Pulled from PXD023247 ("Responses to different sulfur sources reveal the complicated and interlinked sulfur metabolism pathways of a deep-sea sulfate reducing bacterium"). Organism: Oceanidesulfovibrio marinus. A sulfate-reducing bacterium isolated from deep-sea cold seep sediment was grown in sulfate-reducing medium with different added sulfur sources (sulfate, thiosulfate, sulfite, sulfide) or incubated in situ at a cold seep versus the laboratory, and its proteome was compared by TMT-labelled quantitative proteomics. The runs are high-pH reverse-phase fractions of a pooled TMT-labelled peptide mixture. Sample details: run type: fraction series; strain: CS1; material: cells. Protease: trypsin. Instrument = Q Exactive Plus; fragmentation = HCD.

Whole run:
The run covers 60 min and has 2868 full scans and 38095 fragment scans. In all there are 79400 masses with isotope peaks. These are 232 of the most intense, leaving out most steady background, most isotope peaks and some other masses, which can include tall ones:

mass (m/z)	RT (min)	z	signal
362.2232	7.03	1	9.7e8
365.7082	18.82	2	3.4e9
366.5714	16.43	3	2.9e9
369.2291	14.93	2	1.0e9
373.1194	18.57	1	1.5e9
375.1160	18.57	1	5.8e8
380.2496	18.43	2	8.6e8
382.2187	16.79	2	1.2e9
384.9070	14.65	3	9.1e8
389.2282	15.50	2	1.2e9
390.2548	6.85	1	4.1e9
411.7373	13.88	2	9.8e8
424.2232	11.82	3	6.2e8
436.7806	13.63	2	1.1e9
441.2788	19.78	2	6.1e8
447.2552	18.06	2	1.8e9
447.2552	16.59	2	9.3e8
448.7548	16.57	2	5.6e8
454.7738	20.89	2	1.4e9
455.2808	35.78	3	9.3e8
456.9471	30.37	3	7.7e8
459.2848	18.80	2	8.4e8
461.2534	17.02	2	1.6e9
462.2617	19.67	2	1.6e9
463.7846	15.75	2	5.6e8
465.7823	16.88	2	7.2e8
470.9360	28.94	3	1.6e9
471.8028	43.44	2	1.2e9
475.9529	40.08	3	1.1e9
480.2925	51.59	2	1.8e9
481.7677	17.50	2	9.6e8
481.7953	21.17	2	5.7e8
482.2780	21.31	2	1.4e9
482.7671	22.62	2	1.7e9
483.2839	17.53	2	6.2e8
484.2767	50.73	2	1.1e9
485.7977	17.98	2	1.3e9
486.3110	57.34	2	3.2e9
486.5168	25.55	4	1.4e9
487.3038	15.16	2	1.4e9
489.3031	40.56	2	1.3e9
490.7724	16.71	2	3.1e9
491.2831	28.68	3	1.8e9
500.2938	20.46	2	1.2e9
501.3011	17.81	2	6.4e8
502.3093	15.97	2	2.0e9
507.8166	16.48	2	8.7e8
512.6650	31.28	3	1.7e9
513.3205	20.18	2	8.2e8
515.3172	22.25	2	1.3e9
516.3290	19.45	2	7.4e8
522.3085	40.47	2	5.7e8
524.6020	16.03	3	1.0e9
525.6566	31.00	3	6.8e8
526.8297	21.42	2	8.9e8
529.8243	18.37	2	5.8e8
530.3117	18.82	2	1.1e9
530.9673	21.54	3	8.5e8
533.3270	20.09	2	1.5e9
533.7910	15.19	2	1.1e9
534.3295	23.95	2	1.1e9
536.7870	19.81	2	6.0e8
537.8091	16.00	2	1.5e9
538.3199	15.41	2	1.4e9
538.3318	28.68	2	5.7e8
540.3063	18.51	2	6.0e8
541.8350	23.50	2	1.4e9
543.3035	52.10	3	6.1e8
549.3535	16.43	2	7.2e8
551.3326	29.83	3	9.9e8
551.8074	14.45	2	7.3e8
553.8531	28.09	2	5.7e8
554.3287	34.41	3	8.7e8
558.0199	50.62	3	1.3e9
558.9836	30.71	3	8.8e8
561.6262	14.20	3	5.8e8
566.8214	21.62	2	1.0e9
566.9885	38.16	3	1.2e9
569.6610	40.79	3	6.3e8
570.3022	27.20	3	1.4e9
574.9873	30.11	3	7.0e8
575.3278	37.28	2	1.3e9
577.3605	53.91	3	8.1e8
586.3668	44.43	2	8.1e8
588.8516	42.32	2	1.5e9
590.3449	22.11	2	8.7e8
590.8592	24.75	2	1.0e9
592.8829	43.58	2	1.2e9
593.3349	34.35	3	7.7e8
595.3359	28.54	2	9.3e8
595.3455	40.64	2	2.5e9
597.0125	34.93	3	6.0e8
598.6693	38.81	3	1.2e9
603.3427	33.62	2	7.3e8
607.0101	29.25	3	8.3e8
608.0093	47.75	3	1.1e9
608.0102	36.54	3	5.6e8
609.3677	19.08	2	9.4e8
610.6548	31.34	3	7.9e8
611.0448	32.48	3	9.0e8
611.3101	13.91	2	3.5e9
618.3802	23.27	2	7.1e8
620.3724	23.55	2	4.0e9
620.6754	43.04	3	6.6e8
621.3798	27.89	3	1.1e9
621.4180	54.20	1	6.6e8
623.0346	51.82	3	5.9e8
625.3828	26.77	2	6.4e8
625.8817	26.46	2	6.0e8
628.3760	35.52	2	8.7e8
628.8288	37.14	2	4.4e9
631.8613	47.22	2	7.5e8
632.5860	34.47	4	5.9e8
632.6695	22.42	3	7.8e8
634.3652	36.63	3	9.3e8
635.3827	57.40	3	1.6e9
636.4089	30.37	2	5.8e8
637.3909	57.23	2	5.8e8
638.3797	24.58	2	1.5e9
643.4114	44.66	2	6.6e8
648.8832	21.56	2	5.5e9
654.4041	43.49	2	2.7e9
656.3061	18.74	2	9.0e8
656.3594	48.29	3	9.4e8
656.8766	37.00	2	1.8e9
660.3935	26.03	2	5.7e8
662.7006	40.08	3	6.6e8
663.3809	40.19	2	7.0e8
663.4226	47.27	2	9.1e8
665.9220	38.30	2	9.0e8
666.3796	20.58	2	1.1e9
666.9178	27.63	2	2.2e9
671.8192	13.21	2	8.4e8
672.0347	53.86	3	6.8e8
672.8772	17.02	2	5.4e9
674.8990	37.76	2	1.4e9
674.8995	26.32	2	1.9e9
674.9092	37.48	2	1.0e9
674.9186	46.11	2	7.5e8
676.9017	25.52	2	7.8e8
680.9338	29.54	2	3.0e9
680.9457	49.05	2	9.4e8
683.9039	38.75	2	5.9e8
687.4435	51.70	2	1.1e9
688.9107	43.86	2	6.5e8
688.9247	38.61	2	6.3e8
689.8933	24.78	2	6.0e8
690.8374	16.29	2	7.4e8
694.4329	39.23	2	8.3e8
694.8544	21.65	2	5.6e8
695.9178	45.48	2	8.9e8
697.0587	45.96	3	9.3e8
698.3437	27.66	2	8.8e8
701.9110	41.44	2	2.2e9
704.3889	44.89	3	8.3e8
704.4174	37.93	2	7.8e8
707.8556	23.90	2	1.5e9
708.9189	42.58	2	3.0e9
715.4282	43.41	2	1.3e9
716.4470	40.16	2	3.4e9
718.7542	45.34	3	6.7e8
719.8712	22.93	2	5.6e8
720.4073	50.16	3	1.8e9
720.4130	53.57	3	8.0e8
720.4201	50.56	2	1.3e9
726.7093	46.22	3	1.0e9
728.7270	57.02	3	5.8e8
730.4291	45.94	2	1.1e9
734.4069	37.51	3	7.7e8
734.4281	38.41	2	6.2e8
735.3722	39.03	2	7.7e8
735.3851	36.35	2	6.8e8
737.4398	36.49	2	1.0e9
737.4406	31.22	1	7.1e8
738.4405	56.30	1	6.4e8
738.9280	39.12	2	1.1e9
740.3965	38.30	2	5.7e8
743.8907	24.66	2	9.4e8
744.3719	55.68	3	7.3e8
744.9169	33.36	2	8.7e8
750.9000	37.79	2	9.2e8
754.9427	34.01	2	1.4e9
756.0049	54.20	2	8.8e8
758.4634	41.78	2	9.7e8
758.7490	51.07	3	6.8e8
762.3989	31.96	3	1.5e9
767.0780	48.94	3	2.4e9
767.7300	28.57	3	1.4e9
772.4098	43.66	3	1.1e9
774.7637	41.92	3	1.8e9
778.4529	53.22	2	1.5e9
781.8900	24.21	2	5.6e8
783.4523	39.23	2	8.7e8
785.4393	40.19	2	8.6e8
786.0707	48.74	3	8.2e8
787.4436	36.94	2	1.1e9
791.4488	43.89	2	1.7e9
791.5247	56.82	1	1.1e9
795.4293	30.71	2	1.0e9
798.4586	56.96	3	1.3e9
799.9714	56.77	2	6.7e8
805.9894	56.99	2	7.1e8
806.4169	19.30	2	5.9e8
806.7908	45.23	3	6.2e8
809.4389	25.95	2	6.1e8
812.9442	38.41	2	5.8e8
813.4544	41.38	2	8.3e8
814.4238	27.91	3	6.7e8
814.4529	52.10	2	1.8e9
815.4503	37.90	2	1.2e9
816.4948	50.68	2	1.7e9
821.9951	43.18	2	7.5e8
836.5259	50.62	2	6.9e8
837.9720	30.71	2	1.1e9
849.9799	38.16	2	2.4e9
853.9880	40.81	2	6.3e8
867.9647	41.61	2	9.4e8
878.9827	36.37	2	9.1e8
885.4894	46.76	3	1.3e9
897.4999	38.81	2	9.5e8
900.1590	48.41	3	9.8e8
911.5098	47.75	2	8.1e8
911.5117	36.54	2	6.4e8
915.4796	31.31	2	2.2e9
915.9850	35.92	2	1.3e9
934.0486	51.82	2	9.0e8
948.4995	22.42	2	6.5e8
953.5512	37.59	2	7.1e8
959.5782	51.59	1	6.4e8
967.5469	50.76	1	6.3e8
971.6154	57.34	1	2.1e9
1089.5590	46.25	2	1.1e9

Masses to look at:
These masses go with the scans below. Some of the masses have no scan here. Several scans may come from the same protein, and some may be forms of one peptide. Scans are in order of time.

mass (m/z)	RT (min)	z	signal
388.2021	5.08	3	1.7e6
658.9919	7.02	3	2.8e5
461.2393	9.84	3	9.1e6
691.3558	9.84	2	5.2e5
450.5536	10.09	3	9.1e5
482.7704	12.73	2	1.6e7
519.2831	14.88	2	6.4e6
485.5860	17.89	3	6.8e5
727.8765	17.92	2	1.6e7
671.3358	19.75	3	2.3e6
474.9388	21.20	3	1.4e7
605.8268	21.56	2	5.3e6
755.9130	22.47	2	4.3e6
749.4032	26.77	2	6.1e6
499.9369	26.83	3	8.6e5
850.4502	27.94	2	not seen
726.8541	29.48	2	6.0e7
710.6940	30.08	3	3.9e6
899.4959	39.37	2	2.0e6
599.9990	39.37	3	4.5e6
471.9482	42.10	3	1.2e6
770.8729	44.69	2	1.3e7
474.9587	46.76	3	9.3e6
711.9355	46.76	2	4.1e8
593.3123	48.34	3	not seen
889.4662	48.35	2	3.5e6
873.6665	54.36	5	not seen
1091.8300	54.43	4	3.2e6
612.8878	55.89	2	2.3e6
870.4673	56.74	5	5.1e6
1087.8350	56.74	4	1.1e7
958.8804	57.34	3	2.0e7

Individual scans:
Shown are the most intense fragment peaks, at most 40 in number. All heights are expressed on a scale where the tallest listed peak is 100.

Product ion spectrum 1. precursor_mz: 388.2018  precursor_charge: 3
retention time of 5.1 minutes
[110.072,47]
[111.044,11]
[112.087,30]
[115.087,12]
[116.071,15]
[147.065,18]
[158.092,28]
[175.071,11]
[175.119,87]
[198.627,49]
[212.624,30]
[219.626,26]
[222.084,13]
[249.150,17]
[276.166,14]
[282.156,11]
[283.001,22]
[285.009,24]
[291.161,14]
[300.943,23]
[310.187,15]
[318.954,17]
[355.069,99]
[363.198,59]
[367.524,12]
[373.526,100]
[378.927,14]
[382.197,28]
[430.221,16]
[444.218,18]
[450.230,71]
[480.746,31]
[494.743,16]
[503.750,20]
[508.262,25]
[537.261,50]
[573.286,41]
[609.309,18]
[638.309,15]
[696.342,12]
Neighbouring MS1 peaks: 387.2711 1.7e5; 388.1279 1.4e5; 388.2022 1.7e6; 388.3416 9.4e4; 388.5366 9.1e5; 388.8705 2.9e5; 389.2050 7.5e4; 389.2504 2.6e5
Explained peaks: nothing assigned
Peptide call: unknown

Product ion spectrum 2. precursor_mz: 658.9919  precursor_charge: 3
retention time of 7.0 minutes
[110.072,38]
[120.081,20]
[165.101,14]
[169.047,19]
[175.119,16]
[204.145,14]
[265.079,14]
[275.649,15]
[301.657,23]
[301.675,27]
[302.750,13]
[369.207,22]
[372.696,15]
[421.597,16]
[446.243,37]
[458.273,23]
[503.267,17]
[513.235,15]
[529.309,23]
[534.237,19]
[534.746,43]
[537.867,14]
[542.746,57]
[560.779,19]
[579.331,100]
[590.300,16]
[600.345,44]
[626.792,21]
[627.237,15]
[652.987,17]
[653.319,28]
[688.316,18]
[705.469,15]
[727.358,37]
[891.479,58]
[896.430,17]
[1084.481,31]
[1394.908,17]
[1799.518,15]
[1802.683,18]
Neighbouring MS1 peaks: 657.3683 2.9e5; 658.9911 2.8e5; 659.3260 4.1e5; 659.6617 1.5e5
Explained peaks: 110.072 = Imm-H; 175.119 = y1+; 369.207 = y7++; 446.243 = y9++; 458.273 = y4+; 503.267 = b3+; 529.309 = y5+; 534.237 = b8-NH3++; 542.746 = b8++; 560.779 = y11++; 590.300 = b4+; 600.345 = y6+; 652.987 = prec-H2O+++; 653.319 = prec-NH3+++; 688.316 = b11++; 727.358 = b5+; 891.479 = y9+; 1084.481 = b8+
Peptide call: (+229.16)-SGESHQNDPGHAAPVSR
Conf.: 99%
From: histidine kinase (E8L03_15870, A0ABX6NKU0)

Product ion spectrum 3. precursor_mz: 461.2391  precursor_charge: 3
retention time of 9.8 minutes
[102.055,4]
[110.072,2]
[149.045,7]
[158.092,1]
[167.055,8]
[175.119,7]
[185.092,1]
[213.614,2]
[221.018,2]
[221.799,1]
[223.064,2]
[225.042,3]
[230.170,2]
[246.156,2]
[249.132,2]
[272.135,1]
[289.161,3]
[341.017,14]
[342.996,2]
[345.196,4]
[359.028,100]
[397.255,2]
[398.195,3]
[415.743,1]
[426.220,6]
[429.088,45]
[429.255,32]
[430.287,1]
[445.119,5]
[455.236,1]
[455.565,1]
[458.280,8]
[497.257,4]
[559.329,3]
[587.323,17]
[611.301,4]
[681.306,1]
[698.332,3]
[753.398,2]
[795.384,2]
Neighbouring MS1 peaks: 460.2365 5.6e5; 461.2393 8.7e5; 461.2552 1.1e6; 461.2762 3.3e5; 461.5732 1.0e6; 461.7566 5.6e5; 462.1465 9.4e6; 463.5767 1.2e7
Explained peaks: 102.055 = Imm-E; 110.072 = Imm-H; 158.092 = y1-NH3+; 175.119 = y1+; 213.614 = y3++; 230.170 = whole tag; 249.132 = y4++; 272.135 = y2-NH3+; 289.161 = y2+; 345.196 = b1+; 398.195 = y7++; 426.220 = y3+; 430.287 = a2+; 455.236 = prec-H2O+++; 455.565 = prec-NH3+++; 458.280 = b2+; 497.257 = y4+; 559.329 = a3+; 587.323 = b3+; 611.301 = y5+; 681.306 = y6-NH3+; 698.332 = y6+; 753.398 = b5-H2O+; 795.384 = y7+
Peptide call: (+229.16)-DLEPSNAHNR
Conf.: 99%
From: histidine kinase (E8L03_15870, A0ABX6NKU0)

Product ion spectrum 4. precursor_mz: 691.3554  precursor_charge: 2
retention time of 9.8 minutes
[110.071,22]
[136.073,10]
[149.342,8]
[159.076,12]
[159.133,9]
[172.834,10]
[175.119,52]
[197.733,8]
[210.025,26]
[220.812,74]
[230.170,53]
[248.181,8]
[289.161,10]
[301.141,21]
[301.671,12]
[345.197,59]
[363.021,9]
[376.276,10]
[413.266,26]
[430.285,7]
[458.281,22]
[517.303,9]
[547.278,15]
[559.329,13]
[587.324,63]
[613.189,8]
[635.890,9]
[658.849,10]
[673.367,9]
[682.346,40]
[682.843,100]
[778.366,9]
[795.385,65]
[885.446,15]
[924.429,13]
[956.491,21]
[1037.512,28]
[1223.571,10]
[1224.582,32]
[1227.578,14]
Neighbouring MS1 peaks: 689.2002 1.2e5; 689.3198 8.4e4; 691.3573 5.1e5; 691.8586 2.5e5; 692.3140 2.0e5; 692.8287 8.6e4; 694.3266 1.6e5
The same neutral mass as scan 3, at another charge and at about the same time. Recurring here: scan 3's b1+, b2+, b3+, y1+, y2+ and y7+.
Explained peaks: 110.071 = Imm-H; 175.119 = y1+; 230.170 = whole tag; 289.161 = y2+; 345.197 = b1+; 430.285 = a2+; 458.281 = b2+; 547.278 = b8++; 559.329 = a3+; 587.324 = b3+; 682.346 = prec-H2O++; 682.843 = prec-NH3++; 778.366 = y7-NH3+; 795.385 = y7+; 885.446 = b6+; 924.429 = y8+; 956.491 = b7+; 1037.512 = y9+
Peptide call: (+229.16)-DLEPSNAHNR
Conf.: 99%
From: histidine kinase (E8L03_15870, A0ABX6NKU0)

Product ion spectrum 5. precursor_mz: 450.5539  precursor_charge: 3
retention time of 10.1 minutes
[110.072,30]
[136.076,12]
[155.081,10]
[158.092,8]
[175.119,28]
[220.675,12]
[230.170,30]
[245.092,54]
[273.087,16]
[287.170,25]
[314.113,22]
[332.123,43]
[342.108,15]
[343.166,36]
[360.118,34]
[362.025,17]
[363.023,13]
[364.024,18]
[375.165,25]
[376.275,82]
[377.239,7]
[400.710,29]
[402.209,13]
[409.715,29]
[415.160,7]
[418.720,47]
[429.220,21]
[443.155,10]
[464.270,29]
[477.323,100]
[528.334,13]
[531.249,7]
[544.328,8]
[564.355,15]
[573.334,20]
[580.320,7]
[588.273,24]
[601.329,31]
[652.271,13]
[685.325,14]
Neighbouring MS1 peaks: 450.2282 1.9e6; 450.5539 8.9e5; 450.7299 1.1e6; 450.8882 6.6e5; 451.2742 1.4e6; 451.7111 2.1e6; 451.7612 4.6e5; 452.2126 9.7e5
Explained peaks: 110.072 = Imm-H; 158.092 = y1-NH3+; 175.119 = y1+; 230.170 = whole tag; 343.166 = y7-CH4SO++; 375.165 = y7++; 377.239 = b1+; 402.209 = y4-CH4SO+; 429.220 = prec-CH4SO+++; 464.270 = b2+; 531.249 = y5-CH4SO+; 573.334 = a3+; 588.273 = b9++; 601.329 = b3+; 652.271 = y6+; 685.325 = y7-CH4SO+
Peptide call: (+229.16)-FSHPGESGM(+15.99)R
Conf.: 98%
From: histidine kinase (E8L03_15870, A0ABX6NKU0)

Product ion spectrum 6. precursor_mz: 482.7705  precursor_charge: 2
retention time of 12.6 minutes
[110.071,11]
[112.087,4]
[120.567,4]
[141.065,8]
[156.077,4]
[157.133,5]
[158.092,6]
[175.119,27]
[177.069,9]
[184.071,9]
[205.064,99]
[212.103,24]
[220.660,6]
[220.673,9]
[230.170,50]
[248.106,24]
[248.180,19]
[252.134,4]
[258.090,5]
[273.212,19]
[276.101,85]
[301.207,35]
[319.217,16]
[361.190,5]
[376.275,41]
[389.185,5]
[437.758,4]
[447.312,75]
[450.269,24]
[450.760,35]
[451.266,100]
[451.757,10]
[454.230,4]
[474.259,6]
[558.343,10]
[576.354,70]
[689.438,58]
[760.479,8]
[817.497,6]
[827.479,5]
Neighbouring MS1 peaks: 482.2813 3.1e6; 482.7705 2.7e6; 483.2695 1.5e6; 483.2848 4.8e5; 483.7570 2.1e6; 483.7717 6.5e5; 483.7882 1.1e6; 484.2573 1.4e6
Explained peaks: 141.065 = b2-CH4SO+; 177.069 = a2+; 205.064 = b2+; 212.103 = b3-CH4SO+; 230.170 = whole tag; 248.106 = a3+; 258.090 = b3-H2O+; 276.101 = b3+; 361.190 = a4+; 376.275 = y1+; 389.185 = b4+; 447.312 = y2+; 454.230 = b5-CH4SO+; 474.259 = prec-NH3++; 558.343 = y3-H2O+; 576.354 = y3+; 689.438 = y4+; 760.479 = y5+; 817.497 = y6+
Peptide call: M(+15.99)GALEAK(+229.16)
Conf.: 99%
From: NAD(P)H:quinone oxidoreductase (wrbA, A0ABX6NCL7)

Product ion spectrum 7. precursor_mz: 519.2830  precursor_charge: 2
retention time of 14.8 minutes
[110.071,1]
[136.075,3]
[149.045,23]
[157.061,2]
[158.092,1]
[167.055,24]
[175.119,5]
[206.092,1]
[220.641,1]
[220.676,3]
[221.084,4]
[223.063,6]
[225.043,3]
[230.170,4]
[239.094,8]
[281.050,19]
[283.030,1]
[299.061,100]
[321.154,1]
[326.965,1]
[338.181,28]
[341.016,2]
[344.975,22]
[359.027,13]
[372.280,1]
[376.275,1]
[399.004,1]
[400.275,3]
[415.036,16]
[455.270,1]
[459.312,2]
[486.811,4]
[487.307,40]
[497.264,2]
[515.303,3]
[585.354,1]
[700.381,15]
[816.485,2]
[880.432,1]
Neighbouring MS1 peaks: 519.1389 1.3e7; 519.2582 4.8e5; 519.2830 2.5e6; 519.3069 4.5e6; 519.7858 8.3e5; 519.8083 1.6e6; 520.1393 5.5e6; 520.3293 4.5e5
Explained peaks: 136.075 = Imm-Y; 158.092 = y1-NH3+; 175.119 = y1+; 230.170 = whole tag; 321.154 = y2-NH3+; 338.181 = y2+; 372.280 = a2+; 400.275 = b2+; 585.354 = b4+; 700.381 = b5+
Peptide call: (+229.16)-GIANDYR
Conf.: 65%
From: histidine kinase (E8L03_15870, A0ABX6NKU0), if the peptide is right

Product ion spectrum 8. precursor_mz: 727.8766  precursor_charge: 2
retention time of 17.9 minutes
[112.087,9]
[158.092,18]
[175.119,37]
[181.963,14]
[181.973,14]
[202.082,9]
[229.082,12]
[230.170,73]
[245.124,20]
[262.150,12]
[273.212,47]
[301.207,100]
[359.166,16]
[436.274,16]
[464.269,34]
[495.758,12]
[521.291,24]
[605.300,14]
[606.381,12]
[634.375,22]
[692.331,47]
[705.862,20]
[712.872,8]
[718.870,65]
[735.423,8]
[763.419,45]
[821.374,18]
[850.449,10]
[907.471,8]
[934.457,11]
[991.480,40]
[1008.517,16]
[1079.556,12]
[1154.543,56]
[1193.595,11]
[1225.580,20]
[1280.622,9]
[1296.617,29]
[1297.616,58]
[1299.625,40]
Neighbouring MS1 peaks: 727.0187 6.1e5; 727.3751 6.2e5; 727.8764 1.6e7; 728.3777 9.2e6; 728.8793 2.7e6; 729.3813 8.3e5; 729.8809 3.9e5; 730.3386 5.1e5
Explained peaks: 112.087 = Imm-R-NH3; 158.092 = y1-NH3+; 175.119 = y1+; 202.082 = int NS; 230.170 = whole tag; 245.124 = y2-NH3+; 262.150 = y2+; 273.212 = a1+; 301.207 = b1+; 359.166 = y3-NH3+; 436.274 = a2+; 464.269 = b2+; 521.291 = b3+; 605.300 = y6+; 606.381 = a4+; 634.375 = b4+; 692.331 = y7+; 718.870 = prec-H2O++; 735.423 = a5+; 763.419 = b5+; 821.374 = y8+; 850.449 = b6+; 907.471 = b7+; 934.457 = y9+; 991.480 = y10+; 1008.517 = b8+; 1079.556 = b9+; 1154.543 = y11+; 1193.595 = b10+; 1280.622 = b11+
Peptide call: (+229.16)-AYGLESGTANSR
Conf.: 99%
From: histidine kinase (E8L03_15870, A0ABX6NKU0)

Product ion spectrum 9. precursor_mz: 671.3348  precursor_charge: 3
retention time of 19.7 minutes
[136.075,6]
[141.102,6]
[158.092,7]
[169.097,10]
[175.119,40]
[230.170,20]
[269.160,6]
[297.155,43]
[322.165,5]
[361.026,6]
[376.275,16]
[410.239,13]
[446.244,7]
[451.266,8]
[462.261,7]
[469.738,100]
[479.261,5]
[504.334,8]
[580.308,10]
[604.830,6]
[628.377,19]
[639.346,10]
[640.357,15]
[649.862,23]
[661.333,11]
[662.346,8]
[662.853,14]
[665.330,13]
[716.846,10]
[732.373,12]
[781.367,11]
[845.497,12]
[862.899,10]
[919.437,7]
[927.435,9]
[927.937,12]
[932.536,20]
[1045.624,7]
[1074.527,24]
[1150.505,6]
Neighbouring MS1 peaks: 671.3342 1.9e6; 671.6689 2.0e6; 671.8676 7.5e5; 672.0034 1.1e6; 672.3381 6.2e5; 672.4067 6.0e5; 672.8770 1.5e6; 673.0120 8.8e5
Explained peaks: 136.075 = Imm-Y; 158.092 = y1-NH3+; 175.119 = y1+; 230.170 = whole tag; 446.244 = b2+; 451.266 = y3+; 469.738 = y7++; 580.308 = y4+; 661.333 = b4+; 665.330 = prec-H2O+++; 716.846 = b11++; 732.373 = b5+; 781.367 = b12++; 862.899 = b13++; 919.437 = b14++; 1074.527 = b8+; 1150.505 = y9-NH3+
Peptide call: (+229.16)-SEQSALNDSRDEYLR
Conf.: 99%
From: YhaN AAA domain-containing protein (E8L03_10990, A0ABX6NFP3)

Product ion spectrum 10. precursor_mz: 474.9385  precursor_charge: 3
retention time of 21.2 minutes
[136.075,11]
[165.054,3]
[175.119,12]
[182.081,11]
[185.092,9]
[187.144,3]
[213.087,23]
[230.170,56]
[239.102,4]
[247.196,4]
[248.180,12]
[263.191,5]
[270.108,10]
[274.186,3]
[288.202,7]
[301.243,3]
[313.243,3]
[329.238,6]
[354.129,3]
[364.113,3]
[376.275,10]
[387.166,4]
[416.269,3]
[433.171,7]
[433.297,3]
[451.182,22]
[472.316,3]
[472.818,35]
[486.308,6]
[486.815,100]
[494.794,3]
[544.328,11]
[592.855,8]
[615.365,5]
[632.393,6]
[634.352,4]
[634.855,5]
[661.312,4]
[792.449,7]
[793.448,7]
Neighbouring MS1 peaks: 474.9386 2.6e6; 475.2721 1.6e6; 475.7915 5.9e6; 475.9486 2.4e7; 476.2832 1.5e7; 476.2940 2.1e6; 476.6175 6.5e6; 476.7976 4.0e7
Explained peaks: nothing assigned
Peptide call: no reliable match

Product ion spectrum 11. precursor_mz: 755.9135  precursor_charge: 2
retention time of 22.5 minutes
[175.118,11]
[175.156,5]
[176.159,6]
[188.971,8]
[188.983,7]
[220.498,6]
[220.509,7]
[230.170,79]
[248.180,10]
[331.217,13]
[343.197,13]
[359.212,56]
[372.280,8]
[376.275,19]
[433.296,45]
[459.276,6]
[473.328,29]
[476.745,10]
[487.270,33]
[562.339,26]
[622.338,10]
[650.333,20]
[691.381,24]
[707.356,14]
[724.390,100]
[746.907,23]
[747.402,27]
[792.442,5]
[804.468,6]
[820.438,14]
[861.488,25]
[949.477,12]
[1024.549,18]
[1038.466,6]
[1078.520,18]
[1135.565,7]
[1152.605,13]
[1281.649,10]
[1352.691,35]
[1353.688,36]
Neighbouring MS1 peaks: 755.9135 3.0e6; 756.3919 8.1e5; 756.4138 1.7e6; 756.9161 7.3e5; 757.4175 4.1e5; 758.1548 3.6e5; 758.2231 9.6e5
Explained peaks: 230.170 = whole tag; 331.217 = a1+; 359.212 = b1+; 376.275 = y1+; 433.296 = y2+; 459.276 = a2+; 487.270 = b2+; 562.339 = y3+; 622.338 = a3+; 650.333 = b3+; 691.381 = y4+; 707.356 = b4+; 746.907 = prec-H2O++; 747.402 = prec-NH3++; 792.442 = a5+; 804.468 = y5+; 820.438 = b5+; 861.488 = y6+; 949.477 = b6+; 1024.549 = y7+; 1078.520 = b7+; 1152.605 = y8+
Peptide call: (+229.16)-EQYGIEEGK(+229.16)
Conf.: 99%
From: Cytosine deaminase (codA, A0ABX6NDN6)

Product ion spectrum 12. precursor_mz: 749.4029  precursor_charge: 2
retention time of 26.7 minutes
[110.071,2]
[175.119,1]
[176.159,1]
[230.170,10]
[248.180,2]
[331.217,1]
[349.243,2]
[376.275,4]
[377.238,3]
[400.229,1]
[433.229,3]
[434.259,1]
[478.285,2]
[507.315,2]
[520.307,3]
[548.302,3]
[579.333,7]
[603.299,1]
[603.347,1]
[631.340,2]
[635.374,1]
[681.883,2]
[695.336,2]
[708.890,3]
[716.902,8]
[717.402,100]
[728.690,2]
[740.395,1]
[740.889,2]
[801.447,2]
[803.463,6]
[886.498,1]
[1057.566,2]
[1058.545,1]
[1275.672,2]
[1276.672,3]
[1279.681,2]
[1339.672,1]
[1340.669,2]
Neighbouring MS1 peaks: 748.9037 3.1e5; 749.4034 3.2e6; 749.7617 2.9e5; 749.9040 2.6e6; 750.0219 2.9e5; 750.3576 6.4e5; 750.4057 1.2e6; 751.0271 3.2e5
Explained peaks: 230.170 = whole tag; 349.243 = a1+; 376.275 = y1+; 377.238 = b1+; 434.259 = b2+; 507.315 = y2+; 520.307 = a3+; 548.302 = b3+; 631.340 = b4-CH4SO+; 635.374 = y3+; 695.336 = b4+; 717.402 = prec-CH4SO++; 740.395 = prec-H2O++; 740.889 = prec-NH3++; 803.463 = y5+; 886.498 = y6-CH4SO+; 1057.566 = y8-CH4SO+
Peptide call: (+229.16)-FGNM(+15.99)PAQMK(+229.16)
Conf.: 99%
From: NAD(P)H:quinone oxidoreductase (wrbA, A0ABX6NCL7)

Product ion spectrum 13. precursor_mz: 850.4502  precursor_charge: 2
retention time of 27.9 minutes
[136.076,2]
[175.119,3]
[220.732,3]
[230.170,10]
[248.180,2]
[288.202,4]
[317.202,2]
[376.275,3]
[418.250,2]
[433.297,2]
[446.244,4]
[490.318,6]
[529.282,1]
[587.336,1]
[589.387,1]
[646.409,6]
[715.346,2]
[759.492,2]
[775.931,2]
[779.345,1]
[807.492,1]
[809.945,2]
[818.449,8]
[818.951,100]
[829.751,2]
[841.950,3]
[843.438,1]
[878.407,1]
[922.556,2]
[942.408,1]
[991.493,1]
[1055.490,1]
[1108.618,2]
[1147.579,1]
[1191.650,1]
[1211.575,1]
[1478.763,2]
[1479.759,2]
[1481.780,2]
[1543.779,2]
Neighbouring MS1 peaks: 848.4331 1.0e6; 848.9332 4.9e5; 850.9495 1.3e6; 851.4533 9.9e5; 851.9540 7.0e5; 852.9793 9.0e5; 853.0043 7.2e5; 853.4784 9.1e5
Explained peaks: nothing assigned
Peptide call: no reliable match

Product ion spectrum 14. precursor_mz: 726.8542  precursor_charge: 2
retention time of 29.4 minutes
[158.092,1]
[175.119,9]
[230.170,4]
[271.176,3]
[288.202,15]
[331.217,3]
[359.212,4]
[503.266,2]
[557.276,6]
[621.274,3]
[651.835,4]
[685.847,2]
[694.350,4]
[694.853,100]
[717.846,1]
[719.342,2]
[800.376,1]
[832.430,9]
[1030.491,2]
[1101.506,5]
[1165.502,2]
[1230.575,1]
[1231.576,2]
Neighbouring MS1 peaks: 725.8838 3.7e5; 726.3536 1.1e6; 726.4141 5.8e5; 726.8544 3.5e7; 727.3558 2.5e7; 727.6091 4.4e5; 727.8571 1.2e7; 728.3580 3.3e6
Explained peaks: 158.092 = y1-NH3+; 175.119 = y1+; 230.170 = whole tag; 271.176 = y2-NH3+; 288.202 = y2+; 331.217 = a1+; 359.212 = b1+; 557.276 = b3-CH4SO+; 621.274 = b3+; 694.853 = prec-CH4SO++; 717.846 = prec-H2O++; 800.376 = b5-CH4SO+; 832.430 = y7+; 1030.491 = y9-CH4SO+; 1101.506 = b8-CH4SO+; 1165.502 = b8+
Peptide call: (+229.16)-EM(+15.99)DGWTAELR
Conf.: 90%
From: NAD(P)H:quinone oxidoreductase (wrbA, A0ABX6NCL7)

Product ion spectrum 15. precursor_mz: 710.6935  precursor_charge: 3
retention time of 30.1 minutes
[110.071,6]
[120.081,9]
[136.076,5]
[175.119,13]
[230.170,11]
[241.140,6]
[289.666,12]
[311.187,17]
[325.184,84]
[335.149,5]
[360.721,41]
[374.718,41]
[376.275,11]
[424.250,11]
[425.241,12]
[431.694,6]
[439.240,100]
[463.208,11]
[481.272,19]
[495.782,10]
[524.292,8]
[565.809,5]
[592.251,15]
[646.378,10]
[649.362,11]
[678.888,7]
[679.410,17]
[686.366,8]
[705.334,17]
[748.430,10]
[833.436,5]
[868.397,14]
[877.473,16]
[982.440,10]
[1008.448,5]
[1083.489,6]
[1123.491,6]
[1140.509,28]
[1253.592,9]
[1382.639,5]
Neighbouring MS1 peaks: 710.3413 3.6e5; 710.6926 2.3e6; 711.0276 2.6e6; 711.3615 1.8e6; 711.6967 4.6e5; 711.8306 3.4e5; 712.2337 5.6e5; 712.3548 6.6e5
Explained peaks: 110.071 = Imm-H; 136.076 = Imm-Y; 175.119 = y1+; 230.170 = whole tag; 241.140 = b3++; 289.666 = b4++; 325.184 = b5++; 335.149 = y2+; 374.718 = b6++; 424.250 = b2+; 439.240 = b7++; 463.208 = y3+; 481.272 = b3+; 495.782 = b8++; 524.292 = b9++; 565.809 = b10-H2O++; 592.251 = y4+; 649.362 = b5+; 705.334 = y5+; 748.430 = b6+; 868.397 = y6+; 877.473 = b7+; 982.440 = y7+; 1083.489 = y8+; 1123.491 = y9-NH3+; 1140.509 = y9+; 1253.592 = y10+; 1382.639 = y11+
Peptide call: (+229.16)-GHGPAVEIGTNYLEQC(+57.02)R
Conf.: 99%
From: histidine kinase (E8L03_15870, A0ABX6NKU0)

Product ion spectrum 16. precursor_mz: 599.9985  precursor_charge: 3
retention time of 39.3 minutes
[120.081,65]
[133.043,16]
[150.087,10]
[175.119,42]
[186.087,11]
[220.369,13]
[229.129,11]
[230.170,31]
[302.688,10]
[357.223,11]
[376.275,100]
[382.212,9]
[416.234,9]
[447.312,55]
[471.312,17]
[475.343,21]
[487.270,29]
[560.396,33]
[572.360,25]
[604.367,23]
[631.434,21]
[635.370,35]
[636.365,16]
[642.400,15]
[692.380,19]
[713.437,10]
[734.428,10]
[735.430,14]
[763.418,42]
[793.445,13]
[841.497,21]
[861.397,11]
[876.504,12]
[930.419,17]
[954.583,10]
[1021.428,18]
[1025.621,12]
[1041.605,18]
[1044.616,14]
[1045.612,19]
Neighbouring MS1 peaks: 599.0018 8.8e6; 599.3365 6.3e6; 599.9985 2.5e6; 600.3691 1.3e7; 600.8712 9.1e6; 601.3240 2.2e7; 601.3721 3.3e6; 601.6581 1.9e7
Explained peaks: 133.043 = Imm-C(cam); 230.170 = whole tag; 376.275 = y1+; 475.343 = y2+; 635.370 = y3+; 692.380 = b4+; 763.418 = b5+; 793.445 = y5+; 876.504 = b6+
Peptide call: (+229.16)-AYVEAIESAC(+57.02)VK(+229.16)
Conf.: 99%
From: YhaN AAA domain-containing protein (E8L03_10990, A0ABX6NFP3)
Probably mixed in: (+229.16)-GELLAQLAR (2+, m/z 600.37): 175.119 = y1+; 416.234 = b2+; 642.400 = b4+; 713.437 = b5+; 841.497 = b6+; 954.583 = b7+; 1025.621 = b8+

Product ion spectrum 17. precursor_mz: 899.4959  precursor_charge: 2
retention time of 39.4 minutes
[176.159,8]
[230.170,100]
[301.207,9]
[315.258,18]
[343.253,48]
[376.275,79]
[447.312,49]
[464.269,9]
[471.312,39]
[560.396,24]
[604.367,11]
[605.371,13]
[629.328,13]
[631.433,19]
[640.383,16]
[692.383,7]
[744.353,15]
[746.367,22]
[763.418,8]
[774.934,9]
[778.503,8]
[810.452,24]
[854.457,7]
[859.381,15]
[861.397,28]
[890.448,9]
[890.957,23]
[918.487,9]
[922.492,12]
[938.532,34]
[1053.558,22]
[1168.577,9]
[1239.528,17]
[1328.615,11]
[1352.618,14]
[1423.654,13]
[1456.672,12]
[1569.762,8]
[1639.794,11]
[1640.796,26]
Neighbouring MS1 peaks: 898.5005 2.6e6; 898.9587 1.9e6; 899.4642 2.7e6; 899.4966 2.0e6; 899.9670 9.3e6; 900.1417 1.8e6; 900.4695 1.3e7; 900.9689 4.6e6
The same neutral mass as scan 16, at another charge and at about the same time. The peaks in common include that scan's b4+, b5+ and y1+.
Explained peaks: 230.170 = whole tag; 301.207 = b1+; 376.275 = y1+; 464.269 = b2+; 692.383 = b4+; 763.418 = b5+; 922.492 = y6+
Peptide call: (+229.16)-AYVEAIESAC(+57.02)VK(+229.16)
Conf.: 99%
From: YhaN AAA domain-containing protein (E8L03_10990, A0ABX6NFP3)
Probably mixed in: (+229.16)-LQC(+57.02)DDC(+57.02)FALAK(+229.16) (2+, m/z 899.97): 447.312 = y2+; 471.312 = b2+; 560.396 = y3+; 631.433 = y4+; 746.367 = b4+; 778.503 = y5+; 861.397 = b5+; 938.532 = y6+; 1053.558 = y7+; 1239.528 = b8+; 1328.615 = y9+; 1352.618 = b9+; 1423.654 = b10+; 1456.672 = y10+

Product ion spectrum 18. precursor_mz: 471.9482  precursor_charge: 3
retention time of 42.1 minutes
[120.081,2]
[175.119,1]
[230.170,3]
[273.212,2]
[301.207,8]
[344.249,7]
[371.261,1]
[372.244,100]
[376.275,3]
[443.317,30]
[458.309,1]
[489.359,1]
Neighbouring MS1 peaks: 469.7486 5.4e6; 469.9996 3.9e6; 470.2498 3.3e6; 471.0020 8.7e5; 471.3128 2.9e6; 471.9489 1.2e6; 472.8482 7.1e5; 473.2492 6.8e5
Explained peaks: 120.081 = Imm-F; 230.170 = whole tag; 376.275 = y1+; 489.359 = y2+
Peptide call: LHEDVLAFIK(+229.16)
Conf.: 60%
From: Alpha/beta hydrolase (E8L03_09060, A0ABX6NHH8), if the peptide is right

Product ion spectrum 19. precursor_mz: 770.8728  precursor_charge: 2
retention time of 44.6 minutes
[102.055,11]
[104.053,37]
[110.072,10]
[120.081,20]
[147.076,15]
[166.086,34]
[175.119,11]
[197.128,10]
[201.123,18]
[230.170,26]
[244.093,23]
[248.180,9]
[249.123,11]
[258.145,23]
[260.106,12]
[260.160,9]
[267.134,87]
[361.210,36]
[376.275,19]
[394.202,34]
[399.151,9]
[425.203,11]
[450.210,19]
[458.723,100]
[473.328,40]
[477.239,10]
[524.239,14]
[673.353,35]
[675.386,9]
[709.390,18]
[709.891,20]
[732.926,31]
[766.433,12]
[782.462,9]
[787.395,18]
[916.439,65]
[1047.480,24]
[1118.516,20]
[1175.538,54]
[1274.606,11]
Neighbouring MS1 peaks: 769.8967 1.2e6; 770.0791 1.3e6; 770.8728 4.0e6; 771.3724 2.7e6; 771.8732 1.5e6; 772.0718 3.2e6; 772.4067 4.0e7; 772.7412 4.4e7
Explained peaks: 102.055 = Imm-E; 104.053 = Imm-M; 120.081 = Imm-F; 166.086 = y1+; 201.123 = int VT; 230.170 = whole tag; 244.093 = int NE; 249.123 = y2-H2O+; 258.145 = int GVT; 260.106 = int MAG; 267.134 = y2+; 361.210 = b1+; 673.353 = b4+; 787.395 = b5+; 916.439 = b6+; 1047.480 = b7+; 1118.516 = b8+; 1175.538 = b9+; 1274.606 = b10+
Peptide call: (+229.16)-MPSQNEMAGVTF
Conf.: 99%
From: NAD(P)H:quinone oxidoreductase (wrbA, A0ABX6NCL7)

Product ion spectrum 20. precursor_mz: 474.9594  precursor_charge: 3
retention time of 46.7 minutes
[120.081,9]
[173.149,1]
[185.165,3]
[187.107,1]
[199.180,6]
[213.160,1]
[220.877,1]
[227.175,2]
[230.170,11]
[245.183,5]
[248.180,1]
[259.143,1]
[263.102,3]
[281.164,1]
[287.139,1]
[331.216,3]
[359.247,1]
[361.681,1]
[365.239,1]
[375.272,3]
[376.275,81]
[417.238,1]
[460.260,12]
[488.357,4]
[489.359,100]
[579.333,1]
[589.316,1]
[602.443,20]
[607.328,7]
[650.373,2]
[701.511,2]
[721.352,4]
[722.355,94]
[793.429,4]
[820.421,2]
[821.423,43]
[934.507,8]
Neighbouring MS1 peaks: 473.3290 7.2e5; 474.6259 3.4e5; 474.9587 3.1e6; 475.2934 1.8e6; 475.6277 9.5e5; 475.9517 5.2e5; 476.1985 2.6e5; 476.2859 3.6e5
Explained peaks: 120.081 = Imm-F; 185.165 = int VI-CO; 199.180 = int IL-CO; 213.160 = int VI; 227.175 = int IL; 230.170 = whole tag; 245.183 = y2++; 263.102 = int FD; 331.216 = b1+; 359.247 = y1-NH3+; 376.275 = y1+; 460.260 = b2+; 489.359 = y2+; 579.333 = a3+; 589.316 = b3-H2O+; 602.443 = y3+; 607.328 = b3+; 701.511 = y4+; 722.355 = b4+; 793.429 = a5+; 821.423 = b5+; 934.507 = b6+
Peptide call: (+229.16)-TEFDVILK(+229.16)
Conf.: 99%
From: Large ribosomal subunit protein bL12 (rplL, A0A6P1ZGX8)

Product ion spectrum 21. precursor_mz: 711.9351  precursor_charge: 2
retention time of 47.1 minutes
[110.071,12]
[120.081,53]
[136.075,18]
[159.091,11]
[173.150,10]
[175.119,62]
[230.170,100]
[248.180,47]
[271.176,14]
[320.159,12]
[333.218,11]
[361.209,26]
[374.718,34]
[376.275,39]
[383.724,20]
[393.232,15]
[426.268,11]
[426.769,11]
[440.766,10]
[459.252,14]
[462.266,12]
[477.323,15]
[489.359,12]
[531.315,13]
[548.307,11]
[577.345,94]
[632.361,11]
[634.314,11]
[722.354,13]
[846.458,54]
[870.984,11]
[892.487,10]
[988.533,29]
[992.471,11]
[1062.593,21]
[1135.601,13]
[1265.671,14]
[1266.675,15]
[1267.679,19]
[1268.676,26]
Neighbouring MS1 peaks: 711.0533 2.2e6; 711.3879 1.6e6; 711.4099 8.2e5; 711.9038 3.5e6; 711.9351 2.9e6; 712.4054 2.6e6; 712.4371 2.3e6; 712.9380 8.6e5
Same neutral mass as scan 20, at another charge and at about the same time. Shared peaks include scan 20's b4+, y1+ and y2+.
Explained peaks: 120.081 = Imm-F; 230.170 = whole tag; 376.275 = y1+; 489.359 = y2+; 722.354 = b4+
Peptide call: (+229.16)-TEFDVILK(+229.16)
Conf.: 90%
From: Large ribosomal subunit protein bL12 (rplL, A0A6P1ZGX8)
Probably mixed in: (+229.16)-MGLTVDAAFIR (2+, m/z 711.90): 175.119 = y1+; 531.315 = b3+; 577.345 = y5+; 632.361 = b4+; 846.458 = b6+; 892.487 = y8+; 988.533 = b8+; 1062.593 = y10+; 1135.601 = b9+

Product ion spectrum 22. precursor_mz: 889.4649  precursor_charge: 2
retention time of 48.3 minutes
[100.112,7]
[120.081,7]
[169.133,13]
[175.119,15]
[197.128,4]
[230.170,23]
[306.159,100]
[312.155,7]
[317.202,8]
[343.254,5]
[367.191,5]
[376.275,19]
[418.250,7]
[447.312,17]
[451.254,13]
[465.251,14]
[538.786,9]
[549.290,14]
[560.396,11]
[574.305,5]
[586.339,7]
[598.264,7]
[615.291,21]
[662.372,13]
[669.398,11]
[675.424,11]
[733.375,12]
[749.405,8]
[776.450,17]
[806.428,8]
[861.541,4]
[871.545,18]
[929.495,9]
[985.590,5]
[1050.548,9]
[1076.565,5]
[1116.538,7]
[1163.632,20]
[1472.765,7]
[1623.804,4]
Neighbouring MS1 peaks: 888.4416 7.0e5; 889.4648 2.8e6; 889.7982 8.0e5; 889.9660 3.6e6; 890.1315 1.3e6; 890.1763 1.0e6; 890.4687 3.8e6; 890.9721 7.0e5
Explained peaks: 120.081 = Imm-F; 175.119 = y1+; 230.170 = whole tag; 306.159 = y2+; 317.202 = b1+; 418.250 = b2+; 549.290 = b3+; 598.264 = y5-NH3+; 615.291 = y5+; 662.372 = b4+; 749.405 = b5+; 806.428 = b6+; 1050.548 = b8+; 1163.632 = b9+; 1472.765 = b12+
Peptide call: (+229.16)-STMISGPFLPPDMR
Conf.: 99%
From: Glycosyltransferase (DQK91_08370, A0A6P1ZIT0)

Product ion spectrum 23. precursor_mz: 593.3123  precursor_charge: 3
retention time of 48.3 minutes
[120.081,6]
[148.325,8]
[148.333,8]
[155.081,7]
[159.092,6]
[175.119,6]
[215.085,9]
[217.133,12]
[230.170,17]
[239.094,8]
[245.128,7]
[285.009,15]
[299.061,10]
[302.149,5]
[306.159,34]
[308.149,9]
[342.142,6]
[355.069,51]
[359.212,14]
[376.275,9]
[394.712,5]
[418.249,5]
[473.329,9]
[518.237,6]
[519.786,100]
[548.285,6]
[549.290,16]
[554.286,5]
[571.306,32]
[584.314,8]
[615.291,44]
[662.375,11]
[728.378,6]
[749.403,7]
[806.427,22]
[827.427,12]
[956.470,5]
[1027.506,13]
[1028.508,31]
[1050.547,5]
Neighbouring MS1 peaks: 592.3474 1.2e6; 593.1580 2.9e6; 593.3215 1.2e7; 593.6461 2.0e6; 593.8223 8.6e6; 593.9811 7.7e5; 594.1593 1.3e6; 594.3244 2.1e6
The same neutral mass as scan 22, at another charge and at about the same time. Recurring here: that scan's b3+, b4+, b5+, b6+, b8+, y1+, y2+ and y5+.
Explained peaks: 120.081 = Imm-F; 175.119 = y1+; 230.170 = whole tag; 302.149 = int GPF; 306.159 = y2+; 308.149 = y5++; 418.249 = b2+; 518.237 = y4+; 549.290 = b3+; 615.291 = y5+; 662.375 = b4+; 728.378 = y6+; 749.403 = b5+; 806.427 = b6+; 1050.547 = b8+
Peptide call: (+229.16)-STMISGPFLPPDMR
Conf.: 99%
From: Glycosyltransferase (DQK91_08370, A0A6P1ZIT0)

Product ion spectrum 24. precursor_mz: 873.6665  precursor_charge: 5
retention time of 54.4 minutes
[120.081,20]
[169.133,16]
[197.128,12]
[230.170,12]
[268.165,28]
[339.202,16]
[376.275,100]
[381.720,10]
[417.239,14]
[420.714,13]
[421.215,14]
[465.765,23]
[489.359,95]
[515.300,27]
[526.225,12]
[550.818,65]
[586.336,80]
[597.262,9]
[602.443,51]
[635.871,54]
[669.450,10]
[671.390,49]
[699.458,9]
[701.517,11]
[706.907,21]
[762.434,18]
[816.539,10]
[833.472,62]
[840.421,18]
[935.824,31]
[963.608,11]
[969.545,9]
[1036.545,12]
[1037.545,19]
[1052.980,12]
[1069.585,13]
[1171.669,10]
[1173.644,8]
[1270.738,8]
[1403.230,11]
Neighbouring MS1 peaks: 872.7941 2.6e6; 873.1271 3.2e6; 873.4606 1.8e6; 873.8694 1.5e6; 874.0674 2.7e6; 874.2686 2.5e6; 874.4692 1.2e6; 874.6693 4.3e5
Against scan 20, this peptide measures about 2941.44 Da heavier. Shared peaks include scan 20's y1+, y2+, y3+ and y4+.
Explained peaks: 120.081 = Imm-F; 169.133 = int PV-CO; 197.128 = int PV; 230.170 = whole tag; 268.165 = int APV; 339.202 = int AAPV; 376.275 = y1+; 489.359 = y2+; 602.443 = y3+; 701.517 = y4+; 762.434 = b6+; 816.539 = y5+; 833.472 = b7+; 935.824 = y23+++; 963.608 = y6+; 969.545 = y12++; 1069.585 = y14++; 1171.669 = b11+; 1270.738 = b12+; 1403.230 = y23++
Peptide call: (+229.16)-FGVSAAAPVAAVAAM(+15.99)PGAGGGEAAAEEEEK(+229.16)TEFDVILK(+229.16)
Conf.: 90%
From: Large ribosomal subunit protein bL12 (rplL, A0A6P1ZGX8)

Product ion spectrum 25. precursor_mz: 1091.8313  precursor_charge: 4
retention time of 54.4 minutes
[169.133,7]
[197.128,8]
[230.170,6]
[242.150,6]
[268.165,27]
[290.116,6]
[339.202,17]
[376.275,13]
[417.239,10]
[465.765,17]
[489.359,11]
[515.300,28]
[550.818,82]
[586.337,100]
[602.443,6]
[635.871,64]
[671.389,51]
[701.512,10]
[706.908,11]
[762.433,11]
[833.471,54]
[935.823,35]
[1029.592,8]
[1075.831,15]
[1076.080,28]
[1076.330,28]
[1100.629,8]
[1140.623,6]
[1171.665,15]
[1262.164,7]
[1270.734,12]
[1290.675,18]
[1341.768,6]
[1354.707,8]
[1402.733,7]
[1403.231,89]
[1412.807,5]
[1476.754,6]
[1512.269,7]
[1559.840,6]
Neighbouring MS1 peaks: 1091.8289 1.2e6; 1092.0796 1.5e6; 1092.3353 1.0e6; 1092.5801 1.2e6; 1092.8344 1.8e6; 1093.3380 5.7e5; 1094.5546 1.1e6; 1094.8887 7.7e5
The same neutral mass as scan 24, in a different charge state and at about the same time. The peaks in common include that scan's b11+, b12+, y1+, y2+, y3+, y4+, y23++ and y23+++.
Explained peaks: 230.170 = whole tag; 242.150 = int VAA; 268.165 = int APV; 290.116 = int AAM(+15.99); 339.202 = int AAPV; 376.275 = y1+; 489.359 = y2+; 602.443 = y3+; 701.512 = y4+; 762.433 = b6+; 833.471 = b7+; 935.823 = y23+++; 1029.592 = b9+; 1075.831 = prec-CH4SO++++; 1076.080 = prec-CH4SO++++ isotope; 1076.330 = prec-CH4SO++++ 2nd isotope; 1100.629 = b10+; 1140.623 = y16++; 1171.665 = b11+; 1262.164 = y19++; 1270.734 = b12+; 1290.675 = y20++; 1341.768 = b13+; 1354.707 = y22++; 1403.231 = y23++; 1412.807 = b14+; 1476.754 = y24++; 1512.269 = y25++; 1559.840 = b15+
Peptide call: (+229.16)-FGVSAAAPVAAVAAM(+15.99)PGAGGGEAAAEEEEK(+229.16)TEFDVILK(+229.16)
Conf.: 90%
From: Large ribosomal subunit protein bL12 (rplL, A0A6P1ZGX8)

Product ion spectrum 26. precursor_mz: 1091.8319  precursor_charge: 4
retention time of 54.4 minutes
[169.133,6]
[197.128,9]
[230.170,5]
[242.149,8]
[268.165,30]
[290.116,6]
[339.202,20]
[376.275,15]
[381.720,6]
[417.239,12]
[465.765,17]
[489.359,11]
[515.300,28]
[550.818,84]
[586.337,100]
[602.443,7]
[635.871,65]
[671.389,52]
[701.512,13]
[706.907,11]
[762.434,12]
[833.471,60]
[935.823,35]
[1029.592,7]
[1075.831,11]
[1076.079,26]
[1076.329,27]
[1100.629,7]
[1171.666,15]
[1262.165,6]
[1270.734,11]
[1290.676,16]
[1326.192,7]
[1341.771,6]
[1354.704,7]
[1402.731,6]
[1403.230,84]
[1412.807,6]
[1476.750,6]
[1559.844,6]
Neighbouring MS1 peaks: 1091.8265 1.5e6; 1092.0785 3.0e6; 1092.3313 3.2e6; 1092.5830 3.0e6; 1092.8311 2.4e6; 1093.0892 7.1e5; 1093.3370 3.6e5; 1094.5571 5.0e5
The same neutral mass as scan 24, at another charge and at about the same time. The peaks in common include that scan's b11+, b12+, y1+, y2+, y3+, y4+, y23++ and y23+++.
Explained peaks: 230.170 = whole tag; 242.149 = int VAA; 268.165 = int APV; 290.116 = int AAM(+15.99); 339.202 = int AAPV; 376.275 = y1+; 489.359 = y2+; 602.443 = y3+; 701.512 = y4+; 762.434 = b6+; 833.471 = b7+; 935.823 = y23+++; 1029.592 = b9+; 1075.831 = prec-CH4SO++++; 1076.079 = prec-CH4SO++++ isotope; 1076.329 = prec-CH4SO++++ 2nd isotope; 1100.629 = b10+; 1171.666 = b11+; 1262.165 = y19++; 1270.734 = b12+; 1290.676 = y20++; 1326.192 = y21++; 1341.771 = b13+; 1354.704 = y22++; 1403.230 = y23++; 1412.807 = b14+; 1476.750 = y24++; 1559.844 = b15+
Peptide call: (+229.16)-FGVSAAAPVAAVAAM(+15.99)PGAGGGEAAAEEEEK(+229.16)TEFDVILK(+229.16)
Conf.: 90%
From: Large ribosomal subunit protein bL12 (rplL, A0A6P1ZGX8)

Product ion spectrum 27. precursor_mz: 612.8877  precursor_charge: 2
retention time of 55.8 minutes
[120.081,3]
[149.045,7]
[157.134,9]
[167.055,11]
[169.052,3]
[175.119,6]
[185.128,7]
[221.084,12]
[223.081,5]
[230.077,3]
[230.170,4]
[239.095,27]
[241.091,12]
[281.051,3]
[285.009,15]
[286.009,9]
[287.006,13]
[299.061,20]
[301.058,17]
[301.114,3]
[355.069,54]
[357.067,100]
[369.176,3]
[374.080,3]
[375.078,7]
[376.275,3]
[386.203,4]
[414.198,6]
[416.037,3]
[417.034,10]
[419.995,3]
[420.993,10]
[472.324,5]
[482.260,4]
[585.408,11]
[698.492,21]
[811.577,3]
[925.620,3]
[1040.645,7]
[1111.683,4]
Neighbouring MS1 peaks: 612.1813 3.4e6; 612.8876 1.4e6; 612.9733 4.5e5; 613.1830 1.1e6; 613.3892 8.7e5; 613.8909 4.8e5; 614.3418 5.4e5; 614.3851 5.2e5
Explained peaks: 157.134 = a2+; 175.119 = y1+; 185.128 = b2+; 386.203 = a4+; 414.198 = b4+; 472.324 = y4+; 585.408 = y5+; 698.492 = y6+; 811.577 = y7+; 925.620 = y8+; 1040.645 = y9+; 1111.683 = y10+
Peptide call: IADNIILAIIR
Conf.: 99%
From: histidine kinase (E8L03_15870, A0ABX6NKU0)

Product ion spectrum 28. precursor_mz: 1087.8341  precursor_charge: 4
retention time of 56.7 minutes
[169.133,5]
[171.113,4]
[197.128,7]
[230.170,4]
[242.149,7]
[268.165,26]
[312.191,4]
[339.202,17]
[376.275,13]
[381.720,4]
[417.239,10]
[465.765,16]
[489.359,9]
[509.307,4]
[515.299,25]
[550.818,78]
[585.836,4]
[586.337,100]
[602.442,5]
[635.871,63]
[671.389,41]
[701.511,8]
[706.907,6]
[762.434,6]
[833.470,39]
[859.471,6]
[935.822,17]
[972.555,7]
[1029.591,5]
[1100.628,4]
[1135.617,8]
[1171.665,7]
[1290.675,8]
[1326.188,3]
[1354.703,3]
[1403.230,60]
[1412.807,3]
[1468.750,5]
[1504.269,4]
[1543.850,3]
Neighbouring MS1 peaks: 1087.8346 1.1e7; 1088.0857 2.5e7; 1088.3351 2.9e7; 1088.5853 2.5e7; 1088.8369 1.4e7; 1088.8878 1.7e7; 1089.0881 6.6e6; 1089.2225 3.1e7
Against scan 25, this peptide measures about 15.99 Da lighter. Recurring here: scan 25's y1+, y2+, y3+, y4+, y20++, y22++, y23++ and y23+++. Moved by the same mass, divided by the ion's charge: scan 25's b15+ to 1543.850, y24++ to 1468.750, y25++ to 1504.269.
Explained peaks: 230.170 = whole tag; 242.149 = int VAA; 268.165 = int APV; 339.202 = int AAPV; 376.275 = y1+; 489.359 = y2+; 509.307 = int PVAAVA; 602.442 = y3+; 701.511 = y4+; 762.434 = b6+; 833.470 = b7+; 935.822 = y23+++; 1029.591 = b9+; 1100.628 = b10+; 1171.665 = b11+; 1290.675 = y20++; 1326.188 = y21++; 1354.703 = y22++; 1403.230 = y23++; 1412.807 = b14+; 1468.750 = y24++; 1504.269 = y25++; 1543.850 = b15+
Peptide call: (+229.16)-FGVSAAAPVAAVAAMPGAGGGEAAAEEEEK(+229.16)TEFDVILK(+229.16)
Conf.: 90%
From: Large ribosomal subunit protein bL12 (rplL, A0A6P1ZGX8)

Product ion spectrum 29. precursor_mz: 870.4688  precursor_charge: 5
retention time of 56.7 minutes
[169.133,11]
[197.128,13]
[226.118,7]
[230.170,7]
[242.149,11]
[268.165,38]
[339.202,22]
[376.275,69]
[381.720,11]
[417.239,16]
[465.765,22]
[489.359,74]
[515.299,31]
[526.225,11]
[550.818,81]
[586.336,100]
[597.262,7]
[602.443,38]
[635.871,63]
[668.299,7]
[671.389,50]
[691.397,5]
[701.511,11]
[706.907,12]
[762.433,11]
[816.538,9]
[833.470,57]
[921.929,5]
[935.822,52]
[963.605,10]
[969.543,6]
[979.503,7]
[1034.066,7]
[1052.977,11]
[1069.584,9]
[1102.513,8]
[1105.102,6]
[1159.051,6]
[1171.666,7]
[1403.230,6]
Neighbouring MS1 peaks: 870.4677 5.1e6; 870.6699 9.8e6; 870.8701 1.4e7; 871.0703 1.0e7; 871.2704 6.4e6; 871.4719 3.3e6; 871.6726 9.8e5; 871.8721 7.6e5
Same neutral mass as scan 28, in a different charge state and at about the same time. Recurring here: that scan's b7+, b11+, y1+, y2+, y3+, y4+, y23++ and y23+++.
Explained peaks: 169.133 = int PV-CO; 197.128 = int PV; 226.118 = int PGA; 230.170 = whole tag; 242.149 = int VAA; 268.165 = int APV; 339.202 = int AAPV; 376.275 = y1+; 489.359 = y2+; 602.443 = y3+; 691.397 = b5+; 701.511 = y4+; 762.433 = b6+; 816.538 = y5+; 833.470 = b7+; 935.822 = y23+++; 963.605 = y6+; 969.543 = y12++; 979.503 = y24+++; 1034.066 = y13++; 1069.584 = y14++; 1105.102 = y15++; 1171.666 = b11+; 1403.230 = y23++
Peptide call: (+229.16)-FGVSAAAPVAAVAAMPGAGGGEAAAEEEEK(+229.16)TEFDVILK(+229.16)
Conf.: 90%
From: Large ribosomal subunit protein bL12 (rplL, A0A6P1ZGX8)

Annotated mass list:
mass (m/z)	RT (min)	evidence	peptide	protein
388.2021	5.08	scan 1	unknown	-
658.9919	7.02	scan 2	(+229.16)-SGESHQNDPGHAAPVSR	histidine kinase (A0ABX6NKU0)
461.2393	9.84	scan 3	(+229.16)-DLEPSNAHNR	histidine kinase (A0ABX6NKU0)
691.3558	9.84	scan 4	(+229.16)-DLEPSNAHNR	histidine kinase (A0ABX6NKU0)
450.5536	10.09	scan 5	(+229.16)-FSHPGESGM(+15.99)R	histidine kinase (A0ABX6NKU0)
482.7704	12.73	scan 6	M(+15.99)GALEAK(+229.16)	wrbA
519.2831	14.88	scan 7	(+229.16)-GIANDYR (uncertain)	histidine kinase (A0ABX6NKU0), if the peptide is right
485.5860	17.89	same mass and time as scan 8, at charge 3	(+229.16)-AYGLESGTANSR	histidine kinase (A0ABX6NKU0)
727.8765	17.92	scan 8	(+229.16)-AYGLESGTANSR	histidine kinase (A0ABX6NKU0)
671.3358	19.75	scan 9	(+229.16)-SEQSALNDSRDEYLR	YhaN AAA domain-containing protein (A0ABX6NFP3)
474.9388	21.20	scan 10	unknown	-
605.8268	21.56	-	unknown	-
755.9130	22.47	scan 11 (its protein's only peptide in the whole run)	(+229.16)-EQYGIEEGK(+229.16)	codA (rests on one peptide)
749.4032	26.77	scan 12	(+229.16)-FGNM(+15.99)PAQMK(+229.16)	wrbA
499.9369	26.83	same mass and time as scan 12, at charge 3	(+229.16)-FGNM(+15.99)PAQMK(+229.16)	wrbA
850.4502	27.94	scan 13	unknown	-
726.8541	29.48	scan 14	(+229.16)-EM(+15.99)DGWTAELR	wrbA
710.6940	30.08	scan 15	(+229.16)-GHGPAVEIGTNYLEQC(+57.02)R	histidine kinase (A0ABX6NKU0)
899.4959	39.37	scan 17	(+229.16)-AYVEAIESAC(+57.02)VK(+229.16)	YhaN AAA domain-containing protein (A0ABX6NFP3)
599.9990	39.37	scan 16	(+229.16)-AYVEAIESAC(+57.02)VK(+229.16)	YhaN AAA domain-containing protein (A0ABX6NFP3)
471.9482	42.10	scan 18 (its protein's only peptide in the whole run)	LHEDVLAFIK(+229.16) (uncertain)	Alpha/beta hydrolase (A0ABX6NHH8), if the peptide is right (rests on one peptide)
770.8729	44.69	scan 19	(+229.16)-MPSQNEMAGVTF	wrbA
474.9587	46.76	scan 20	(+229.16)-TEFDVILK(+229.16)	rplL
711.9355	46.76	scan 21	(+229.16)-TEFDVILK(+229.16)	rplL
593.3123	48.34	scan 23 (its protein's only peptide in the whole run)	(+229.16)-STMISGPFLPPDMR	Glycosyltransferase (A0A6P1ZIT0) (rests on one peptide)
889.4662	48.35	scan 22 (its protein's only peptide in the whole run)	(+229.16)-STMISGPFLPPDMR	Glycosyltransferase (A0A6P1ZIT0) (rests on one peptide)
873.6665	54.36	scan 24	(+229.16)-FGVSAAAPVAAVAAM(+15.99)PGAGGGEAAAEEEEK(+229.16)TEFDVILK(+229.16)	rplL
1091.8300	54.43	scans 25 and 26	(+229.16)-FGVSAAAPVAAVAAM(+15.99)PGAGGGEAAAEEEEK(+229.16)TEFDVILK(+229.16)	rplL
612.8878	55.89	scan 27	IADNIILAIIR	histidine kinase (A0ABX6NKU0)
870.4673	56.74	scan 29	(+229.16)-FGVSAAAPVAAVAAMPGAGGGEAAAEEEEK(+229.16)TEFDVILK(+229.16)	rplL
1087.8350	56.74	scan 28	(+229.16)-FGVSAAAPVAAVAAMPGAGGGEAAAEEEEK(+229.16)TEFDVILK(+229.16)	rplL
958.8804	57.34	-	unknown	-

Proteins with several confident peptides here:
- Scans 2, 3, 4, 5, 8, 15 and 27: 6 peptides of histidine kinase (E8L03_15870, A0ABX6NKU0). These scans cover residues 28-44, 106-117, 361-377, 606-616, 824-833 and 987-996 of its 1154 residues. Scan 7 may belong here too.
- Scans 6, 12, 14 and 19: 4 peptides of NAD(P)H:quinone oxidoreductase (wrbA, A0ABX6NCL7). These scans cover residues 27-36, 50-56, 84-92 and 178-189 of its 203 residues.
- Scans 9, 16 and 17: 2 peptides of YhaN AAA domain-containing protein (E8L03_10990, A0ABX6NFP3). These scans cover residues 1009-1020 and 1183-1197 of its 1393 residues.
- Scans 20, 21, 24, 25, 26, 28 and 29: 2 peptides of Large ribosomal subunit protein bL12 (rplL, A0A6P1ZGX8). These scans cover residues 32-69 of its 130 residues.